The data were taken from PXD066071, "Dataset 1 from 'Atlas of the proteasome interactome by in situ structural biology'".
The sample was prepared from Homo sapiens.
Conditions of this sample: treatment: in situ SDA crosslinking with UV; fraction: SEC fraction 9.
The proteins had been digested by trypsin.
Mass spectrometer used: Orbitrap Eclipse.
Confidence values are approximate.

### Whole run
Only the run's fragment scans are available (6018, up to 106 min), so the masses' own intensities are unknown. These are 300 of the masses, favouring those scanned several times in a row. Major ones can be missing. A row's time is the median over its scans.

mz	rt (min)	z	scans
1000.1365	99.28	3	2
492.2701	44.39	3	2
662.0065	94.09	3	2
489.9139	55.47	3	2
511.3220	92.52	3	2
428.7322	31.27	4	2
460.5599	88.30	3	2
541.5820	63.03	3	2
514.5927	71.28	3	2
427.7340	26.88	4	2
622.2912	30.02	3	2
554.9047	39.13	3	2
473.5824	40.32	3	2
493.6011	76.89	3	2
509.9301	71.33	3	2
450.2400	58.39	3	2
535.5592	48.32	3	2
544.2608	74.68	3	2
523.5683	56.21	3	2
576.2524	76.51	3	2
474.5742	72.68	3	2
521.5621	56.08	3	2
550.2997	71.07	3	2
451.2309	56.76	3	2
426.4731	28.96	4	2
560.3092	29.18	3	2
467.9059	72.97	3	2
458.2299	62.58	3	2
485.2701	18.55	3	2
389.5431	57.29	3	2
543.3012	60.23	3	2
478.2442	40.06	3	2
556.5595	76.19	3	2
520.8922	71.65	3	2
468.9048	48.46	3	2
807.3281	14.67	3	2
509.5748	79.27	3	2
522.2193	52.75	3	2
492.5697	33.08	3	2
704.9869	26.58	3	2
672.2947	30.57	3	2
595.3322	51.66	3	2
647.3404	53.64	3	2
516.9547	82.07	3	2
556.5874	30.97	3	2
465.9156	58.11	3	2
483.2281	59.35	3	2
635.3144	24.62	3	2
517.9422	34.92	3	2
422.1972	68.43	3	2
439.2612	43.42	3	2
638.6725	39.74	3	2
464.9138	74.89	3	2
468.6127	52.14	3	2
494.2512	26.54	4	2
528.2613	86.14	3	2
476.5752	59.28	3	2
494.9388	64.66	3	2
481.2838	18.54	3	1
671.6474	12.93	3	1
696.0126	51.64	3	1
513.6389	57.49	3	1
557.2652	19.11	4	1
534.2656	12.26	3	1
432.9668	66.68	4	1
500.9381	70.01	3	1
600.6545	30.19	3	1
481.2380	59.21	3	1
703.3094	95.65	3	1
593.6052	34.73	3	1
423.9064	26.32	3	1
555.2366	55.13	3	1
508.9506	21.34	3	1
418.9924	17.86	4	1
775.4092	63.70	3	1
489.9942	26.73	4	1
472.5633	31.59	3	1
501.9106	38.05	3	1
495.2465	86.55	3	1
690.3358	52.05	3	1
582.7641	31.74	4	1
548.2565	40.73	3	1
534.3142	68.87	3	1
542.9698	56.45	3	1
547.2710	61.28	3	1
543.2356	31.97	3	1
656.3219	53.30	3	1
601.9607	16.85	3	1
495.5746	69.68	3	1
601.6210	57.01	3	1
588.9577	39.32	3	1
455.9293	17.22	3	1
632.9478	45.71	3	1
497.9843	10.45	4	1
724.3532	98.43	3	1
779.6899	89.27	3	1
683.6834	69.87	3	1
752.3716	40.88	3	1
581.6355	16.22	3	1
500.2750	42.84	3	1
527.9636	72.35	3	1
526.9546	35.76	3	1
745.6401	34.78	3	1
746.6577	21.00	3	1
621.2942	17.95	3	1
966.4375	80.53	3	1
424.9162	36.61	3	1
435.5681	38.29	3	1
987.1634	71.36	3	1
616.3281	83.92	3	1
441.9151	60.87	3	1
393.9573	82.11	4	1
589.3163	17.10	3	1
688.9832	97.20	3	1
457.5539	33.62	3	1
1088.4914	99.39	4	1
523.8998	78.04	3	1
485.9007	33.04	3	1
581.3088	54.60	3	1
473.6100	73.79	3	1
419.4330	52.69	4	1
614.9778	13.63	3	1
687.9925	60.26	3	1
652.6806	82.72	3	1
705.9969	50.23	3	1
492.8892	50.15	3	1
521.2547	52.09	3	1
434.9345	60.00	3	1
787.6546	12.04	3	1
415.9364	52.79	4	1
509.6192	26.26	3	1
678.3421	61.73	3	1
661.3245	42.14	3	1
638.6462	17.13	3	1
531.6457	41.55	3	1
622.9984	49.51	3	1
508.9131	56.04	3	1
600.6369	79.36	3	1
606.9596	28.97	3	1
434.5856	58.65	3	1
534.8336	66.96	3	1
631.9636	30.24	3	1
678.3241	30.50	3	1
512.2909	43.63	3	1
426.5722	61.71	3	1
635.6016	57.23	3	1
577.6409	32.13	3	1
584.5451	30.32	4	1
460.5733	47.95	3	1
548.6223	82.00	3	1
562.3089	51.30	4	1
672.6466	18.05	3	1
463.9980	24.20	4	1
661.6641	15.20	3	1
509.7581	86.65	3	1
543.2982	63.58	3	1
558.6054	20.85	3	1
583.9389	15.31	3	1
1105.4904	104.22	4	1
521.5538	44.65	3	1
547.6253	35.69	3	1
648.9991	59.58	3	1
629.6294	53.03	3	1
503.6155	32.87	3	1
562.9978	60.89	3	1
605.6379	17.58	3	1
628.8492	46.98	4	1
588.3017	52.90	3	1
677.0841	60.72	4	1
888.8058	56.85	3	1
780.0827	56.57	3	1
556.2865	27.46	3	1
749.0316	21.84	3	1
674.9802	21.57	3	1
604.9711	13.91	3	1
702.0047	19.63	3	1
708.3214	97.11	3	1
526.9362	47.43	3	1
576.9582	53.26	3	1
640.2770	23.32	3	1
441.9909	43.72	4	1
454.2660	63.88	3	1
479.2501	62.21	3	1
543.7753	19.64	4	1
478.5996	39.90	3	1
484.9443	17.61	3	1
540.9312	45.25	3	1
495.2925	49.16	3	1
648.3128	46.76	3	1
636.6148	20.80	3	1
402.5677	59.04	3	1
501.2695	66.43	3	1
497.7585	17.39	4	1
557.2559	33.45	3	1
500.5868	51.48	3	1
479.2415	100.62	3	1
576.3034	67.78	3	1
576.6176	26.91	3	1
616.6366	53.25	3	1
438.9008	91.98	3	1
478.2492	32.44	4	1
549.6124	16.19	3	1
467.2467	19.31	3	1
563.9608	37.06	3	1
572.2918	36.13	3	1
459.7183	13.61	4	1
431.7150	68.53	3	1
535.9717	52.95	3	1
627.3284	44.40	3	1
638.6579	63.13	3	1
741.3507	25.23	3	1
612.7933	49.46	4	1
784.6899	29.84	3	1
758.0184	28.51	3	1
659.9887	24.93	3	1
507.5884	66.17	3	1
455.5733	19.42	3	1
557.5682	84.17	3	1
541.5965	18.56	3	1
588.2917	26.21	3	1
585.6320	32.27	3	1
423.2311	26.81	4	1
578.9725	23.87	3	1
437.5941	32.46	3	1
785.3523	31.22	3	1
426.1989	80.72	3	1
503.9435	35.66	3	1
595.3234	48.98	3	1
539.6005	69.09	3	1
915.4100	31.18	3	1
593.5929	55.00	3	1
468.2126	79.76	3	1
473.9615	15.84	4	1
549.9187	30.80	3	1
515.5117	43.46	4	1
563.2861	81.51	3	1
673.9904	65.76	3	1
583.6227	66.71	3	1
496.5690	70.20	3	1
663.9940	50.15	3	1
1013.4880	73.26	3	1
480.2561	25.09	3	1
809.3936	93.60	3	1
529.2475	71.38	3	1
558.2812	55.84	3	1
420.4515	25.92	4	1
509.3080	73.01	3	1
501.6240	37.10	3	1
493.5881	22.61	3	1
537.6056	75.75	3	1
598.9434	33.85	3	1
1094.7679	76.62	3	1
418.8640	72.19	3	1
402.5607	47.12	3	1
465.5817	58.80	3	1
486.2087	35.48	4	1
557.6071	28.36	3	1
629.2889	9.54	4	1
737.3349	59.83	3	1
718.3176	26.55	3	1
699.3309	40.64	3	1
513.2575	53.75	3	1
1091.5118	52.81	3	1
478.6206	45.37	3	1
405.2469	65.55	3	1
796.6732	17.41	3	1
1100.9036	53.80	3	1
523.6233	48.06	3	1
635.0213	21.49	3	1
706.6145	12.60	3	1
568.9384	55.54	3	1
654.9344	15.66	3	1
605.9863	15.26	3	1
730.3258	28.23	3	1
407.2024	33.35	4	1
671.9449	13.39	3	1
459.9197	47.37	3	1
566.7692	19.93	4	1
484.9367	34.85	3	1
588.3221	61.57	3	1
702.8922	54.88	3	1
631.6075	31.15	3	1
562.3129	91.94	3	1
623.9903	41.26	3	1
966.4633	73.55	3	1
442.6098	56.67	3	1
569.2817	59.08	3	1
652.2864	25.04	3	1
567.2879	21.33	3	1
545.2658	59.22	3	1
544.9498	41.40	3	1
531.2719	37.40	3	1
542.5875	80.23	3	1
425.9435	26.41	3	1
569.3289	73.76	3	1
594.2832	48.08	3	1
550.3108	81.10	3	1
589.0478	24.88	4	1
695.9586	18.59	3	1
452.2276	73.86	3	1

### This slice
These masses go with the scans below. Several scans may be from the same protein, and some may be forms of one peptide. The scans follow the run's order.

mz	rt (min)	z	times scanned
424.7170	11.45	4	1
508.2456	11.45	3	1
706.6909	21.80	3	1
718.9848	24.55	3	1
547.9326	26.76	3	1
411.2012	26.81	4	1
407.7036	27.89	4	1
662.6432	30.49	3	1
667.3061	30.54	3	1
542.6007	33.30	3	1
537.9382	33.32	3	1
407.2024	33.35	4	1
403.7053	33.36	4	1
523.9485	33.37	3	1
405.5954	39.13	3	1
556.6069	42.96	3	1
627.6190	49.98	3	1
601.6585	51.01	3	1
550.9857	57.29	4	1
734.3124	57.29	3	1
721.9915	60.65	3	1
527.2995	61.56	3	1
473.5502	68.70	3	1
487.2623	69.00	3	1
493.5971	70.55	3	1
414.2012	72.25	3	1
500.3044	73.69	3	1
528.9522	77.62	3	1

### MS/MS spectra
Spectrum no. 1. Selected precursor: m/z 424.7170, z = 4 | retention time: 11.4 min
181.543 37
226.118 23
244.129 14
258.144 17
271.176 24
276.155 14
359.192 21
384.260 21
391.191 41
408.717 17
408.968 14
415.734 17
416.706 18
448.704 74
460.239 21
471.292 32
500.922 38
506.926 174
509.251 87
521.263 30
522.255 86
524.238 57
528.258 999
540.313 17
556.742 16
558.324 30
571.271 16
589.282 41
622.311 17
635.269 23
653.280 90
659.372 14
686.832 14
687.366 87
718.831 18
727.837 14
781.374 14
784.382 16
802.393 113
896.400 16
Explained peaks:
ion	m/z
y2 +EK	276.155
y4 +TM[Oxidation]	524.238
y5 +E	653.280
y6 +K	781.374
y6++	391.191
y7 +D	896.400
y7++	448.704
y9++ +SE	556.742
y13+++	509.251
y14+++ +G	528.258
b4	384.260
y2-H2O	258.144
y3-CH4SO	359.192
y4-CH4SO	460.239
y5-CH4SO	589.282
y5-H2O	635.269
y7-CH4SO++	416.706
p-CH4SO++++	408.717
DK internal	244.129
GGK[Dimethyl] internal	271.176
p-CH4SO++++ iso1	408.968
Assignment: LGGK[Dimethyl]LSSEDKETM[Oxidation]EK [0.85]

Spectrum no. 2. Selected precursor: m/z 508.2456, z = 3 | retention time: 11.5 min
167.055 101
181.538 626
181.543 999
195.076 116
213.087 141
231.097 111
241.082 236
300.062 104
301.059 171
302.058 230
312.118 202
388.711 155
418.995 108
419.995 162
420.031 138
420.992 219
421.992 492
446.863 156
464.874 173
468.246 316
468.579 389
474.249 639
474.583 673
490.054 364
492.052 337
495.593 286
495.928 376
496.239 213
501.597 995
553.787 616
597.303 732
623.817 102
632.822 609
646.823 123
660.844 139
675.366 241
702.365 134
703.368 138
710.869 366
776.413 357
Explained peaks:
ion	m/z
y6	675.366
y7 +T	776.413
y7++	388.711
y11++	553.787
y12++ +S	597.303
y13++ +A	632.822
y13-H2O++	623.817
b2-H2O	241.082
b3-H2O	312.118
a2	231.097
Assignment: EEASGSSVTAEEAKK [0.90]

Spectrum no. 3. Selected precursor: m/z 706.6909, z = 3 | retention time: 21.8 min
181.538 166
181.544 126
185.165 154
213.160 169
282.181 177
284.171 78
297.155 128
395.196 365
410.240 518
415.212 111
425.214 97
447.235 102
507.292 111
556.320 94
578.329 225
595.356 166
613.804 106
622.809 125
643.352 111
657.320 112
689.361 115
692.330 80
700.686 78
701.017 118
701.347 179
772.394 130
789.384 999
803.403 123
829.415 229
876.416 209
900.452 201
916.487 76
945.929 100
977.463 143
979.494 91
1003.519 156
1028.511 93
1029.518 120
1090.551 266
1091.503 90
Explained peaks:
ion	m/z
y2 +HK	284.171
y3 +Y	447.235
y6 +QEV	803.403
y7 +L	916.487
y8 +S	1003.519
y9 +S	1090.551
b6	556.320
b7 +S	643.352
b8 +E	772.394
b9 +G	829.415
b9++	415.212
b10 +A	900.452
b11 +Q	1028.511
p-H2O+++	700.686
p-NH3+++	701.017
p-NH3+++ iso1	701.347
b11 iso1	1029.518
Assignment: RAIGSASEGAQSSLQEVYHK [0.99]

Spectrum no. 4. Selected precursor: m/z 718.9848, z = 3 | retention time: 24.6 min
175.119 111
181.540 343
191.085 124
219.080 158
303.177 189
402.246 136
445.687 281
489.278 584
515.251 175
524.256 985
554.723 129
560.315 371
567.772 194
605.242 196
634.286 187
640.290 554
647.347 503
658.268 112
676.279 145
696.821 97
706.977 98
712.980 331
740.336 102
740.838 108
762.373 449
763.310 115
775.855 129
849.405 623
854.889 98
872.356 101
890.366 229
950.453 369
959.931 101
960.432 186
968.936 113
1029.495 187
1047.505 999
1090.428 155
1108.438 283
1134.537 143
Explained peaks:
ion	m/z
y1 +R	175.119
y2 +Q	303.177
y3 +V	402.246
y4 +S	489.278
y5 +A	560.315
y6 +S	647.347
y7 +D	762.373
y8 +S	849.405
y9 +T	950.453
y10 +P	1047.505
y10++	524.256
y11 +S	1134.537
y11++	567.772
y14++ +GSN	696.821
y15++ +S	740.336
y16++ +A	775.855
y18++ +GT	854.889
y20++ +PM	968.936
b2 +MS	219.080
b6	605.242
b7 +A	676.279
b8 +S	763.310
b12	1108.438
y10-H2O	1029.495
y10-H2O++	515.251
y20-H2O++	959.931
b7-H2O	658.268
b12-H2O	1090.428
a2	191.085
p-H2O+++	712.980
y15++ iso1	740.838
y20-H2O++ iso1	960.432
Assignment: MSPMGTASGSNSPTSDSASVQR [0.99]

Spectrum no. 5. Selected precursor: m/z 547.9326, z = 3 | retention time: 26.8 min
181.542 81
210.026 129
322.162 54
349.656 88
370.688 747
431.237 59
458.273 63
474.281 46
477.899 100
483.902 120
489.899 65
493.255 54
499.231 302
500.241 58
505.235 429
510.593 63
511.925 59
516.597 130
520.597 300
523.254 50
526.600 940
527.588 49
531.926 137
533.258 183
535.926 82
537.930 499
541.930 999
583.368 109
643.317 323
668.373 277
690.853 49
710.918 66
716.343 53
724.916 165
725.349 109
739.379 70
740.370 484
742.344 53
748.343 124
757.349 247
Explained peaks: no ion series assigned
Assignment: unknown

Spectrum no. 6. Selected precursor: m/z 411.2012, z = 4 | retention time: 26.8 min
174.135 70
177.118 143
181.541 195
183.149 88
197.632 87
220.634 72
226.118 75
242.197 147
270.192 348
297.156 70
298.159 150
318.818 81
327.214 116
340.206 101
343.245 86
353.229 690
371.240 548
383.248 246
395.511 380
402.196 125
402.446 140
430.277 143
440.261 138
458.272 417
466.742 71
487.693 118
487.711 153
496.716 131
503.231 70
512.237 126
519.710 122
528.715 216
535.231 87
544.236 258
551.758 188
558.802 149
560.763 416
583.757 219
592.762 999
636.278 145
Explained peaks:
ion	m/z
y8++	487.693
y9++ +L	544.236
y10++ +P	592.762
y11++ +S	636.278
b2 +RI	270.192
b3 +T	371.240
b4 +S	458.272
b10++	583.757
y9-CH4SO++	512.237
y9-H2O++	535.231
y10-CH4SO++	560.763
b3-H2O	353.229
b3-H2O++	177.118
b4-H2O	440.261
b4-H2O++	220.634
a2	242.197
a3	343.245
a4	430.277
Assignment: RITSPLM[Oxidation]EPSSIEK and a calcium ion in place of two protons (+37.947 Da), position not fixed by the fragments [0.40]

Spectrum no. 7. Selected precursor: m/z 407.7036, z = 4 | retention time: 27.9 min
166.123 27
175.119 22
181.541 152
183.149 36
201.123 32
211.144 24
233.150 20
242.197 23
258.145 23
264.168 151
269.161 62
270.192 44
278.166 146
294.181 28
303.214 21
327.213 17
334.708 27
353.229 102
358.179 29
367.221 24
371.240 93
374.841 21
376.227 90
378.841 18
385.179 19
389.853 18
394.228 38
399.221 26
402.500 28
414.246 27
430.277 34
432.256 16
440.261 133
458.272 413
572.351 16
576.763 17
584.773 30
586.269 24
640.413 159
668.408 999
Explained peaks:
ion	m/z
b2 +RI	270.192
b3 +T	371.240
b4 +S	458.272
b5++ +P	278.166
b6 +L	668.408
b6++	334.708
b10++	576.763
y2-H2O	258.145
b3-H2O	353.229
b4-H2O	440.261
b5-H2O++	269.161
b7-H2O++	399.221
a2	242.197
a4	430.277
a6	640.413
PL-CO internal	183.149
SI internal	201.123
PL internal	211.144
PLM[Oxidation] internal	358.179
Assignment: RITSPLM[Oxidation]EPSSIEK with an aluminium ion in place of three protons (+23.958 Da); the site is not settled [0.40]

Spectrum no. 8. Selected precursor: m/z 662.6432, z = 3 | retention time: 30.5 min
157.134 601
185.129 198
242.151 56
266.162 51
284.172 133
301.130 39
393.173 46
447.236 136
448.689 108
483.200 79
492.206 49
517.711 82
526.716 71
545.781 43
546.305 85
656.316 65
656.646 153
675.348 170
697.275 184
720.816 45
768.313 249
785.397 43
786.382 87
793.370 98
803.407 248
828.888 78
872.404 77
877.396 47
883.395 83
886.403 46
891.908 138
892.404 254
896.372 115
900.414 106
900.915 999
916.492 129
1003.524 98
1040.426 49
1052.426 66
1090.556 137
Against scan 3, the neutral mass is about 132.14 Da lighter. Shared peaks include that scan's y2, y3, y6, y7, y8 and y9. Shifted by that mass: that scan's b9 to 697.275 (b8 here), b10 to 768.313 (b9 here), b11 to 896.372 (b10 here).
Explained peaks:
ion	m/z
y2 +HK	284.172
y3 +Y	447.236
y4 +V	546.305
y5 +E	675.348
y6 +Q	803.407
y7 +L	916.492
y8 +S	1003.524
y9 +S	1090.556
y9++	545.781
b2 +AI	185.129
b3 +G	242.151
b8	697.275
b9 +A	768.313
b10 +Q	896.372
y2-H2O	266.162
y6-H2O	785.397
y6-NH3	786.382
y17-H2O++	892.404
b12-H2O	1052.426
a2	157.134
p-H2O+++	656.646
YH internal	301.130
Assignment: AIGSASEGAQSSLQEVYHK + an aluminium ion in place of three protons (+23.958 Da) (site open) [0.90]

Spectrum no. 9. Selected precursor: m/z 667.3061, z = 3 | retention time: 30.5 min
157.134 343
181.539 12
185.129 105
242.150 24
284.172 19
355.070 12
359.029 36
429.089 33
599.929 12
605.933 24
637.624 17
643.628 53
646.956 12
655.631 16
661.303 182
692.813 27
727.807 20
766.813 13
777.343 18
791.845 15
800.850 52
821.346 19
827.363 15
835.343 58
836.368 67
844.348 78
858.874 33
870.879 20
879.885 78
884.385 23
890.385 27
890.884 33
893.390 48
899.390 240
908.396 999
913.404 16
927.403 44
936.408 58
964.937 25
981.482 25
Explained peaks:
ion	m/z
y2 +HK	284.172
y14++	800.850
y15++ +A	836.368
y16++ +S	879.885
y17++ +G	908.396
y17+++	605.933
y18++ +I	964.937
y18+++	643.628
b2 +AI	185.129
b3 +G	242.150
b18++	927.403
y14-H2O++	791.845
y15-H2O++	827.363
y16-H2O++	870.879
y17-H2O++	899.390
a2	157.134
p-H2O+++	661.303
Assignment: AIGSASEGAQSSLQEVYHK + a calcium ion in place of two protons (+37.947 Da) (site open) [0.40]

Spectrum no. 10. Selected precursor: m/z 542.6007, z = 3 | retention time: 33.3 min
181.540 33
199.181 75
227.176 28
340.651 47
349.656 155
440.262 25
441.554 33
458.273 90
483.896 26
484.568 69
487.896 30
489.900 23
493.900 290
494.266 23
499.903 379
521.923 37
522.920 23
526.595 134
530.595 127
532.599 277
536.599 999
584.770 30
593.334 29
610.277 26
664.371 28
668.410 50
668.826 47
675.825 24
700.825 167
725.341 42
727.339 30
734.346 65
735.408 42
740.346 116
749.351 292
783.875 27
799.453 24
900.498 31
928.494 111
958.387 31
Explained peaks: no ion series assigned
Assignment: no confident match

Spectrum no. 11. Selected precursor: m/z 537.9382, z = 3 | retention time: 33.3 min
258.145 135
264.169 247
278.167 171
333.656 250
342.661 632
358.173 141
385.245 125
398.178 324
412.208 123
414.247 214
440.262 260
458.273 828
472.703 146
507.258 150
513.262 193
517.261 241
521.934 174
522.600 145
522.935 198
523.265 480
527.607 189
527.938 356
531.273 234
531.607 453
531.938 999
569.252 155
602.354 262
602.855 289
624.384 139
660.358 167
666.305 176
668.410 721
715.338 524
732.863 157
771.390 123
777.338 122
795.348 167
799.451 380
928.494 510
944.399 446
Explained peaks:
ion	m/z
y6++	342.661
y8 +ME	944.399
y8++	472.703
b4	458.273
b5++ +P	278.167
b6 +L	668.410
b7 +M	799.451
b8 +E	928.494
y5-H2O	569.252
y6-H2O	666.305
y6-H2O++	333.656
y7-H2O	795.348
y7-H2O++	398.178
b4-H2O	440.262
p-H2O+++	531.938
Assignment: RITSPLMEPSSIEK with an aluminium ion in place of three protons (+23.958 Da); the site is not settled [0.40]

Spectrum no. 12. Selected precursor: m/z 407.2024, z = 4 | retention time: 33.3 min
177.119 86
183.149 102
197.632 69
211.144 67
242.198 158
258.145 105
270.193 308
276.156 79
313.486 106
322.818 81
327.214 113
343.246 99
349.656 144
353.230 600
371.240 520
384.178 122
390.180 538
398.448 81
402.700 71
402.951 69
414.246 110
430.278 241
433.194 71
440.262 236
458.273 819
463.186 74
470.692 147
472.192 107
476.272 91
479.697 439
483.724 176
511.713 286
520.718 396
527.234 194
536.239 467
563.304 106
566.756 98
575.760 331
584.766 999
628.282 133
Explained peaks:
ion	m/z
y2 +EK	276.156
y4 +SI	476.272
y5 +S	563.304
y8++ +ME[Cation:Ca]P	479.697
y9++ +L	536.239
y10++ +P	584.766
y11++ +S	628.282
b2 +RI	270.193
b3 +T	371.240
b4 +S	458.273
b8++	483.724
b10++ +PS	575.760
y2-H2O	258.145
y8-H2O++	470.692
y9-H2O++	527.234
b3-H2O	353.230
b3-H2O++	177.119
b4-H2O	440.262
b10-H2O++	566.756
a2	242.198
a3	343.246
a4	430.278
p-H2O++++	402.700
PL-CO internal	183.149
PL internal	211.144
p-H2O++++ iso1	402.951
Assignment: RITSPLMEPSSIEK with a calcium ion in place of two protons (+37.947 Da); the site is not settled [0.90]

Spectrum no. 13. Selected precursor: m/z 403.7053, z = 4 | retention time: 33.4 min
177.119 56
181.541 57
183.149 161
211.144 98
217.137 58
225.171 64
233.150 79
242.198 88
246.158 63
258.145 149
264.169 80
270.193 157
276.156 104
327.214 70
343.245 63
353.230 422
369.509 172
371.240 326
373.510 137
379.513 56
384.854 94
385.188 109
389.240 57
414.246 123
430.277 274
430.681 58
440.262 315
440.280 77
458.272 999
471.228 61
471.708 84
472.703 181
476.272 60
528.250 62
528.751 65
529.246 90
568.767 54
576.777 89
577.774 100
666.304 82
Compared with scan 12, the neutral mass is about 13.99 Da lighter. Recurring here: scan 12's b2, b3, b4, y2 and y4. Moved by the same mass, divided by the ion's charge: that scan's b10++ to 568.767, y8++ to 472.703, y9++ to 529.246, y10++ to 577.774.
Explained peaks:
ion	m/z
y2 +EK	276.156
y3 +I	389.240
y4 +S	476.272
y8++	472.703
y9++ +L	529.246
y10++ +P	577.774
b2 +RI	270.193
b3 +T	371.240
b4 +S	458.272
b10++	568.767
y2-H2O	258.145
b3-H2O	353.230
b3-H2O++	177.119
b4-H2O	440.262
a2	242.198
a3	343.245
a4	430.277
PL-CO internal	183.149
PL internal	211.144
Assignment: RITSPLMEPSSIEK with an aluminium ion in place of three protons (+23.958 Da); the site is not settled [0.90]

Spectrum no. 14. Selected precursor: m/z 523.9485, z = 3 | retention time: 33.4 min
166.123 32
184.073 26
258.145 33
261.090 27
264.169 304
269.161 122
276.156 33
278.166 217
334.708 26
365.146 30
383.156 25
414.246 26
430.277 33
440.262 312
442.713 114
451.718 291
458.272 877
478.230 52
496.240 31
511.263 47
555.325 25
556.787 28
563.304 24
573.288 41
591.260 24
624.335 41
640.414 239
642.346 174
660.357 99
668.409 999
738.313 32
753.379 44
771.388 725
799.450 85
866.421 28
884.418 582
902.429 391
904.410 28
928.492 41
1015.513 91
Explained peaks:
ion	m/z
y2 +EK	276.156
y6	642.346
y7 +E	771.388
y8 +M	902.429
y8++	451.718
y9 +L	1015.513
b4	458.272
b5 +P	555.325
b5++	278.166
b6 +L	668.409
b6++	334.708
b7 +M	799.450
b8 +E	928.492
b10++ +PS	556.787
y2-H2O	258.145
y6-H2O	624.335
y7-H2O	753.379
y8-H2O	884.418
y8-H2O++	442.713
b4-H2O	440.262
b5-H2O++	269.161
a4	430.277
a6	640.414
ME internal	261.090
EPSS[Dehydrated] internal	383.156
PSS[Dehydrated]IE internal	496.240
Assignment: RITSPLMEPSS[Dehydrated]IEK [0.35]; alternatively RITSPLMEPS[Dehydrated]SIEK [0.35]
The fragments leave the site open.

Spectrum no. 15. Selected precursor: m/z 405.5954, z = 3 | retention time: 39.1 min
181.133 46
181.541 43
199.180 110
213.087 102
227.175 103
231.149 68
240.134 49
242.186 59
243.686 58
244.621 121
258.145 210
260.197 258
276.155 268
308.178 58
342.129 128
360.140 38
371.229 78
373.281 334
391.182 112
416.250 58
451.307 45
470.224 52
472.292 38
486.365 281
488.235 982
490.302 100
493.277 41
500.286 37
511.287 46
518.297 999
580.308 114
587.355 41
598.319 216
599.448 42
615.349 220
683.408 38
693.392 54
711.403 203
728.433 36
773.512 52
Explained peaks:
ion	m/z
y2 +LK	260.197
y3 +I	373.281
y4 +I	486.365
y4++	243.686
y5 +L	599.448
y7 +SS	773.512
y8++ +K	451.307
b5-H2O	511.287
b6-H2O	598.319
b7-H2O	711.403
IKSS internal	416.250
Assignment: EAIKSSLIILK [0.99]
Likely also present: KIEFPLPDEK, charge 3, m/z 405.89; its peaks: b2 242.186, y2 276.155, b3 371.229, y3 391.182, y4 488.235, b4 518.297, b5 615.349, b6 728.433

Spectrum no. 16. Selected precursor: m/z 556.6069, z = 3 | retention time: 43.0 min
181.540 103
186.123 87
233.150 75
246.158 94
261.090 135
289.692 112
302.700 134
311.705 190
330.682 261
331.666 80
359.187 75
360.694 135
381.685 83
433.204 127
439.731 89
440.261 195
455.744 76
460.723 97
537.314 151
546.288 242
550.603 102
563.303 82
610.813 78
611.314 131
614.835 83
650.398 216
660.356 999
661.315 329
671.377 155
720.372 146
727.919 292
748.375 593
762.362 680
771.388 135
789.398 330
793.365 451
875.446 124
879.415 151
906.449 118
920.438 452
Explained peaks:
ion	m/z
y5	563.303
y6 +P	660.356
y6++	330.682
y7 +E	789.398
y8 +M	920.438
y8++	460.723
b3++ +RIT	186.123
b6 +S[Phospho]PL	748.375
b7 +M	879.415
y7-H2O	771.388
b4-H3PO4	440.261
b5-H3PO4	537.314
b6-H3PO4	650.398
b8-H3PO4++	455.744
p-H2O+++	550.603
ME internal	261.090
Assignment: RITS[Phospho]PLMEPSSIEK [0.95]

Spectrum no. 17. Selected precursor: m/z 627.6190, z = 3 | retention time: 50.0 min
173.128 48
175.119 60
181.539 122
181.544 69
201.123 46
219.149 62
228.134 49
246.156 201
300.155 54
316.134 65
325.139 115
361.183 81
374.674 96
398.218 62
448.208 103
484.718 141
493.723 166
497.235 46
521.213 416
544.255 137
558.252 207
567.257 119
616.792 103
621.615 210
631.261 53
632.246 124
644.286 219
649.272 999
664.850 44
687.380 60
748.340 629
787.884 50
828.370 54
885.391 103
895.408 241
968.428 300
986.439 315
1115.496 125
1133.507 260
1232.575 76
Explained peaks:
ion	m/z
y1 +R	175.119
y2 +A	246.156
y3 +D	361.183
y4 +C[Carbamidomethyl]	521.213
y5 +Q	649.272
y5++	325.139
y6 +V	748.340
y6++	374.674
y7 +F	895.408
y7++	448.208
b3 +LFH	398.218
b5 +MD	644.286
b7 +PS	828.370
b8 +G	885.391
b9 +T	986.439
b9++	493.723
b10 +F	1133.507
b10++	567.257
b11 +V	1232.575
b11++	616.792
y5-H2O	631.261
y5-NH3	632.246
y5-H2O++	316.134
b9-H2O	968.428
b9-H2O++	484.718
b10-H2O	1115.496
b10-H2O++	558.252
p-H2O+++	621.615
VQ internal	228.134
Assignment: LFHMDPSGTFVQC[Carbamidomethyl]DAR [0.99]

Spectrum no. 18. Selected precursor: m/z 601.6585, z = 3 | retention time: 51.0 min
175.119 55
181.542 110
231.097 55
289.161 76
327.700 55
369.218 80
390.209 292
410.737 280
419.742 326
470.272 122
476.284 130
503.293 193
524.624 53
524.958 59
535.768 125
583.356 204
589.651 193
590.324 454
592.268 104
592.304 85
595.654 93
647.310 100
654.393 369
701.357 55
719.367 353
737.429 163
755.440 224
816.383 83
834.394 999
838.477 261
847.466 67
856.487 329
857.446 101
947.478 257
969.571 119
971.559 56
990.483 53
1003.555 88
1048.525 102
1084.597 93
Explained peaks:
ion	m/z
y1 +R	175.119
y2 +N	289.161
y3 +T	390.209
y4 +L	503.293
y5 +S	590.324
y6 +E	719.367
y7 +D	834.394
y8 +L	947.478
y9 +T	1048.525
b4	470.272
b5 +L	583.356
b6 +A	654.393
b6++	327.700
b7 +T	755.440
b8 +T	856.487
b9 +L	969.571
b10 +D	1084.597
y6-H2O	701.357
y7-H2O	816.383
b7-H2O	737.429
b7-H2O++	369.218
b8-H2O	838.477
b8-H2O++	419.742
b9-H2O++	476.284
p-H2O+++	595.654
Assignment: RAIELATTLDESLTNR [0.99]

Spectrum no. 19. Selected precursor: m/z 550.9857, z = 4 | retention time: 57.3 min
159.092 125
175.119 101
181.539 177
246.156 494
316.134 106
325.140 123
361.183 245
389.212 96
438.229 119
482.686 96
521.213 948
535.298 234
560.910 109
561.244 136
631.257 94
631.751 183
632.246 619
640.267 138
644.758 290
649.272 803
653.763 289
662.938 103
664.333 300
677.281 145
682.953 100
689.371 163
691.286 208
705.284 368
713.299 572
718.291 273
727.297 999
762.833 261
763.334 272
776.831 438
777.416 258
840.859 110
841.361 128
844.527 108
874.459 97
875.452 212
Relative to scan 17, this peptide measures about 320.08 Da heavier. The peaks in common include scan 17's y1, y2, y3, y4, y5 and y5++. Shifted by that mass, divided by the ion's charge: scan 17's b9++ to 653.763 (b12++ here), b10++ to 727.297 (b13++ here), b11++ to 776.831 (b14++ here).
Explained peaks:
ion	m/z
y1 +R	175.119
y2 +A	246.156
y3 +D	361.183
y4 +C[Carbamidomethyl]	521.213
y5 +Q	649.272
y5++	325.140
y16+++	640.267
y17+++ +Q	682.953
b8++	482.686
b12++	653.763
b13++ +F	727.297
b14++ +V	776.831
b15++ +Q	840.859
y5-H2O	631.257
y5-NH3	632.246
y5-H2O++	316.134
b12-H2O++	644.758
b13-H2O++	718.291
b15++ iso1	841.361
Assignment: GPQLFHMDPSGTFVQC[Carbamidomethyl]DAR with a calcium ion in place of two protons (+37.947 Da); the site is not settled [0.90]

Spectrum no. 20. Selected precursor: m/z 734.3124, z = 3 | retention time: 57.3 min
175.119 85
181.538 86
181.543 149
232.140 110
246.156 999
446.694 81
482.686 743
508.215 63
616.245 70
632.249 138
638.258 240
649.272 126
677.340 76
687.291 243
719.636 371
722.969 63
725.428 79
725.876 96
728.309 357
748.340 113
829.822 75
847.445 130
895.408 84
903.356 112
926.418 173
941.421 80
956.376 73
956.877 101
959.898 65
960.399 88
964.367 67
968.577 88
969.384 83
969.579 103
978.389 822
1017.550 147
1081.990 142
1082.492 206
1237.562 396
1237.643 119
Same neutral mass as scan 19, at another charge and at about the same time. Recurring here: that scan's b8++, y1, y2 and y5.
Explained peaks:
ion	m/z
y1 +R	175.119
y2 +A	246.156
y5 +QC[Carbamidomethyl]D	649.272
y6 +V	748.340
y7 +F	895.408
y11	1237.562
y14++ +HMD[Cation:Ca]	829.822
y15++ +F	903.356
y16++ +L	959.898
b8	964.367
b8++	482.686
b17++	978.389
y5-NH3	632.249
b17-H2O++	969.384
p-H2O+++	728.309
y16++ iso1	960.399
Assignment: GPQLFHMDPSGTFVQC[Carbamidomethyl]DAR + a calcium ion in place of two protons (+37.947 Da) (site open) [0.90]

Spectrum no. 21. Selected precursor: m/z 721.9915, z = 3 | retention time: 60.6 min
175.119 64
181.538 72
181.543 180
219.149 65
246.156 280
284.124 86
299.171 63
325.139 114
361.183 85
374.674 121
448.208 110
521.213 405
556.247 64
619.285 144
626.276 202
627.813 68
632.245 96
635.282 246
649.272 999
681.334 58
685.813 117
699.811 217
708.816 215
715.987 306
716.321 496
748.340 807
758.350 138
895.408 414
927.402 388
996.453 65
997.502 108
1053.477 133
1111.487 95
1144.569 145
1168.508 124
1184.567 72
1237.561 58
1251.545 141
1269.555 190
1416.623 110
Relative to scan 19, the neutral mass is about 36.96 Da lighter. The peaks in common include that scan's y1, y2, y3, y4, y5 and y5++. Moved by the same mass, divided by the ion's charge: scan 19's b12++ to 635.282, b13++ to 708.816, b14++ to 758.350.
Explained peaks:
ion	m/z
y1 +R	175.119
y2 +A	246.156
y3 +D	361.183
y4 +C[Carbamidomethyl]	521.213
y5 +Q	649.272
y5++	325.139
y6 +V	748.340
y6++	374.674
y7 +F	895.408
y7++	448.208
y8 +T	996.453
y9 +G	1053.477
y11 +PS	1237.561
y11++	619.285
b3 +GPQ[Deamidated]	284.124
b6 +LFH	681.334
b8 +MD	927.402
b10 +PS	1111.487
b10++	556.247
b11 +G	1168.508
b12 +T	1269.555
b12++	635.282
b13 +F	1416.623
b13++	708.816
b14++ +V	758.350
y5-NH3	632.245
b12-H2O	1251.545
b12-H2O++	626.276
b13-H2O++	699.811
p-H2O+++	715.987
p-NH3+++	716.321
Assignment: GPQ[Deamidated]LFHMDPSGTFVQC[Carbamidomethyl]DAR [0.95]

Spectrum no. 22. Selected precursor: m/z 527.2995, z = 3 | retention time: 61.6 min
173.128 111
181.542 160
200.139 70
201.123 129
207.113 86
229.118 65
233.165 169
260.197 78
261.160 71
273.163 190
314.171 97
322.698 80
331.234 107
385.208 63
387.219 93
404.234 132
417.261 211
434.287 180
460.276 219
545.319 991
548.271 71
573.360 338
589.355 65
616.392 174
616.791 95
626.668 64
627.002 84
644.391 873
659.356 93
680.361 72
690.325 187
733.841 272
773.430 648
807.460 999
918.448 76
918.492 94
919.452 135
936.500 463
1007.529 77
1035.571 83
Explained peaks:
ion	m/z
y2 +IK	260.197
y3 +A	331.234
y4 +E	460.276
y5 +I	573.360
y7 +YA	807.460
y7++	404.234
y9 +VE	1035.571
b3 +RLF	417.261
b4 +Q	545.319
b4++	273.163
b5 +V	644.391
b5++	322.698
b6 +E	773.430
b6++	387.219
b7 +Y	936.500
b8 +A	1007.529
a5	616.392
VE-CO internal	201.123
VE internal	229.118
LF-CO internal	233.165
LF internal	261.160
AIE internal	314.171
AIEA internal	385.208
Assignment: RLFQVEYAIEAIK [0.99]

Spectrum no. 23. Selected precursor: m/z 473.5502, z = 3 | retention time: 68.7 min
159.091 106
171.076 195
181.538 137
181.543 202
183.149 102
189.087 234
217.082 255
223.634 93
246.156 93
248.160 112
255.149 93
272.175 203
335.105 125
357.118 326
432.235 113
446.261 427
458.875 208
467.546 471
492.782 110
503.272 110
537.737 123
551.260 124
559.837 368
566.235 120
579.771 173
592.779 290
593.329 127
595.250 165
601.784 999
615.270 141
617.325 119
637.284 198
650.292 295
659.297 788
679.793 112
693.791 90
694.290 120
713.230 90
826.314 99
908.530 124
Explained peaks:
ion	m/z
y2 +TK	248.160
y4 +PT	446.261
y4++	223.634
y5 +F	593.329
y9++	551.260
y10++ +T	601.784
y11++ +D	659.297
b2 +TD	217.082
b6	713.230
b7 +L	826.314
y10-H2O++	592.779
y11-H2O++	650.292
a2	189.087
p-H2O+++	467.546
Assignment: TDTLEDLFPTTK, carrying a calcium ion in place of two protons (+37.947 Da) at an undetermined site [0.90]

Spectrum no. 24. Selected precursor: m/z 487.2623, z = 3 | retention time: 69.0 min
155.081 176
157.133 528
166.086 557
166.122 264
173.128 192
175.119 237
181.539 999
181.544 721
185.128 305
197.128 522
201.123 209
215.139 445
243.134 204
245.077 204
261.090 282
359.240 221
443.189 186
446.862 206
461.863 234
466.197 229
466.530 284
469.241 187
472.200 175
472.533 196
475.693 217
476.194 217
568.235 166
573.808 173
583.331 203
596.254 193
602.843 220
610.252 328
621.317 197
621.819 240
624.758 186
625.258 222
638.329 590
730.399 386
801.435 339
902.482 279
Explained peaks:
ion	m/z
y1 +R	175.119
y5	583.331
y6 +F	730.399
y7 +A	801.435
y8 +T	902.482
y10++ +ML	573.808
y11++ +E	638.329
b2 +AL	185.128
a2	157.133
Assignment: ALEMLTAFASHIR [0.99]

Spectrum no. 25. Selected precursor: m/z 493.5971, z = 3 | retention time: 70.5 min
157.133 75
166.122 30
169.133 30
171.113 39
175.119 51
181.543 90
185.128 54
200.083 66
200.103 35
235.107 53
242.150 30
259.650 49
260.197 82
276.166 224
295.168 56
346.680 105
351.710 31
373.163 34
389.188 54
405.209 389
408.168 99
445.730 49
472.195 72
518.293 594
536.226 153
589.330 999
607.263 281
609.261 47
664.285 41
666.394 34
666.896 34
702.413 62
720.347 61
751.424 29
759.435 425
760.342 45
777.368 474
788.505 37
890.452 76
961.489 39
Explained peaks: no ion series assigned
Assignment: none found

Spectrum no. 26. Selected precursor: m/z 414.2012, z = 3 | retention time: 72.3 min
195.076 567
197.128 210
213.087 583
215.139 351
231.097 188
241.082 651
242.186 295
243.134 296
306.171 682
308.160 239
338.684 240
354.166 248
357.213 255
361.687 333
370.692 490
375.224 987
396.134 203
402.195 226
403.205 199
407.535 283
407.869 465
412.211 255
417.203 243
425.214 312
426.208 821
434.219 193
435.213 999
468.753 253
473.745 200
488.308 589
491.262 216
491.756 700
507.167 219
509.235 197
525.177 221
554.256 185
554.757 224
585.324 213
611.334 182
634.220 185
Explained peaks: no ion series assigned
Assignment: none found

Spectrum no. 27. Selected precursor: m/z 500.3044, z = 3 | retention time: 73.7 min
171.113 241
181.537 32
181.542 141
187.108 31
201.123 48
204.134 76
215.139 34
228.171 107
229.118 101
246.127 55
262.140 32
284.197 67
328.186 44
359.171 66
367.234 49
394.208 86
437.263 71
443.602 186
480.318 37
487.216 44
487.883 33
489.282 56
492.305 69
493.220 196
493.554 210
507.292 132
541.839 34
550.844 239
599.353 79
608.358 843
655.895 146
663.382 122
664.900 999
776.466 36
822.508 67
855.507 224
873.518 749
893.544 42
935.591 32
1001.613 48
Explained peaks:
ion	m/z
y2 +GK	204.134
y3 +W[Trp->Kynurenin]	394.208
y4 +I	507.292
y6 +GV	663.382
y7 +L	776.466
y8 +P	873.518
y8++	437.263
y9 +K	1001.613
y10++ +V	550.844
y11++ +D	608.358
y12++ +I	664.900
y12+++	443.602
b2 +GL	171.113
b3 +I	284.197
b9	893.544
y2-NH3	187.108
y4-H2O	489.282
y11-H2O++	599.353
y12-H2O++	655.895
ID-CO internal	201.123
VK internal	228.171
ID internal	229.118
IDV internal	328.186
PLGV internal	367.234
PLGVI internal	480.318
Assignment: GLIDVKPLGVIW[Trp->Kynurenin]GK [0.90]

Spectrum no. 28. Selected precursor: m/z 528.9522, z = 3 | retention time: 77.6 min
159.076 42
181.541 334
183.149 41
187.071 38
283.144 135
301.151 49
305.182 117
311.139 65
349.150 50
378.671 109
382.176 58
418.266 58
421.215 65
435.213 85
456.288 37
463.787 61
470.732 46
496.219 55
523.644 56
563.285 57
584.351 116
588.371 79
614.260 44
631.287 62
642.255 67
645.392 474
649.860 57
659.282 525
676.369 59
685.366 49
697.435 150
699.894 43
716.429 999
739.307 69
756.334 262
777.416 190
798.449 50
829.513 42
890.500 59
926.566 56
Explained peaks:
ion	m/z
y3 +TGK	305.182
y4 +L	418.266
y6 +GL	588.371
y7 +G	645.392
y8 +A	716.429
y9 +L	829.513
y10 +P	926.566
y10++	463.787
b2 +FY	311.139
b3 +A	382.176
b5 +YN	659.282
b6 +P	756.334
b5-NH3	642.255
b6-NH3	739.307
a2	283.144
a5	631.287
TG internal	159.076
AYN internal	349.150
Assignment: FYAYNPLAGGLLTGK [0.99]

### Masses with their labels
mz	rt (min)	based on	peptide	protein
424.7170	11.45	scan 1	LGGK[Dimethyl]LSSEDKETM[Oxidation]EK	HSPA5
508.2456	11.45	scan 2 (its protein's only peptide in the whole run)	EEASGSSVTAEEAKK	XRCC5 (rests on one peptide)
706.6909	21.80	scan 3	RAIGSASEGAQSSLQEVYHK	PSMA5
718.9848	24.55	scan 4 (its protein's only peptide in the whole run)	MSPMGTASGSNSPTSDSASVQR	ZFAND5 (rests on one peptide)
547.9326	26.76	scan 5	unknown	-
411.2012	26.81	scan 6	RITSPLM[Oxidation]EPSSIEK + a calcium ion in place of two protons (+37.947 Da) (site open) (only a guess)	PSMA5, if the peptide is right
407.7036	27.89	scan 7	RITSPLM[Oxidation]EPSSIEK, carrying an aluminium ion in place of three protons (+23.958 Da) at an undetermined site (only a guess)	PSMA5, if the peptide is right
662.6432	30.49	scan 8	AIGSASEGAQSSLQEVYHK with an aluminium ion in place of three protons (+23.958 Da); the site is not settled	PSMA5
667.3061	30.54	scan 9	AIGSASEGAQSSLQEVYHK and a calcium ion in place of two protons (+37.947 Da), position not fixed by the fragments (only a guess)	PSMA5, if the peptide is right
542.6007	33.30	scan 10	unknown	-
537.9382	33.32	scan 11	RITSPLMEPSSIEK with an aluminium ion in place of three protons (+23.958 Da) (unlocalised) (only a guess)	PSMA5, if the peptide is right
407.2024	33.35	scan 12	RITSPLMEPSSIEK with a calcium ion in place of two protons (+37.947 Da); the site is not settled	PSMA5
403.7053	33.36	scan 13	RITSPLMEPSSIEK with an aluminium ion in place of three protons (+23.958 Da); the site is not settled	PSMA5
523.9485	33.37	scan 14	RITSPLMEPSS[Dehydrated]IEK (only a guess)	PSMA5, if the peptide is right
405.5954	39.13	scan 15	EAIKSSLIILK	PSMA5
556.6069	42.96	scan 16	RITS[Phospho]PLMEPSSIEK	PSMA5
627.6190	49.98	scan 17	LFHMDPSGTFVQC[Carbamidomethyl]DAR	PSMA5
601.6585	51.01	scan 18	RAIELATTLDESLTNR	NAA15
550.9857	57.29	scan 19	GPQLFHMDPSGTFVQC[Carbamidomethyl]DAR with a calcium ion in place of two protons (+37.947 Da) (unlocalised)	PSMA5
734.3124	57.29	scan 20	GPQLFHMDPSGTFVQC[Carbamidomethyl]DAR with a calcium ion in place of two protons (+37.947 Da) (unlocalised)	PSMA5
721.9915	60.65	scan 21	GPQ[Deamidated]LFHMDPSGTFVQC[Carbamidomethyl]DAR	PSMA5
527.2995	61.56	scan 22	RLFQVEYAIEAIK	PSMA5
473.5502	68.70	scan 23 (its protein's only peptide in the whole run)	TDTLEDLFPTTK and a calcium ion in place of two protons (+37.947 Da), position not fixed by the fragments	XRCC5 (rests on one peptide)
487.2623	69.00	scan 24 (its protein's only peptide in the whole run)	ALEMLTAFASHIR	MRPL53 (rests on one peptide)
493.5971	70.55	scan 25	unknown	-
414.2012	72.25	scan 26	unknown	-
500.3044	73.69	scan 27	GLIDVKPLGVIW[Trp->Kynurenin]GK	UBLCP1
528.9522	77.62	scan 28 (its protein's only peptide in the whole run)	FYAYNPLAGGLLTGK	AKR7A2 (or a close relative) (rests on one peptide)

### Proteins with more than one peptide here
- Scans 2 and 23: 2 peptides of X-ray repair cross-complementing protein 5 (XRCC5, P13010). These scans cover residues 470-481 and 689-703 of its 732 residues.
- Scans 3, 8, 12, 13, 15, 16, 17, 19, 20, 21 and 22: 7 peptides of Proteasome subunit alpha type-5 (PSMA5, P28066). These scans cover residues 20-32, 53-66, 150-187 and 193-203 of its 241 residues. Scans 6, 7, 9, 11 and 14 may belong here too.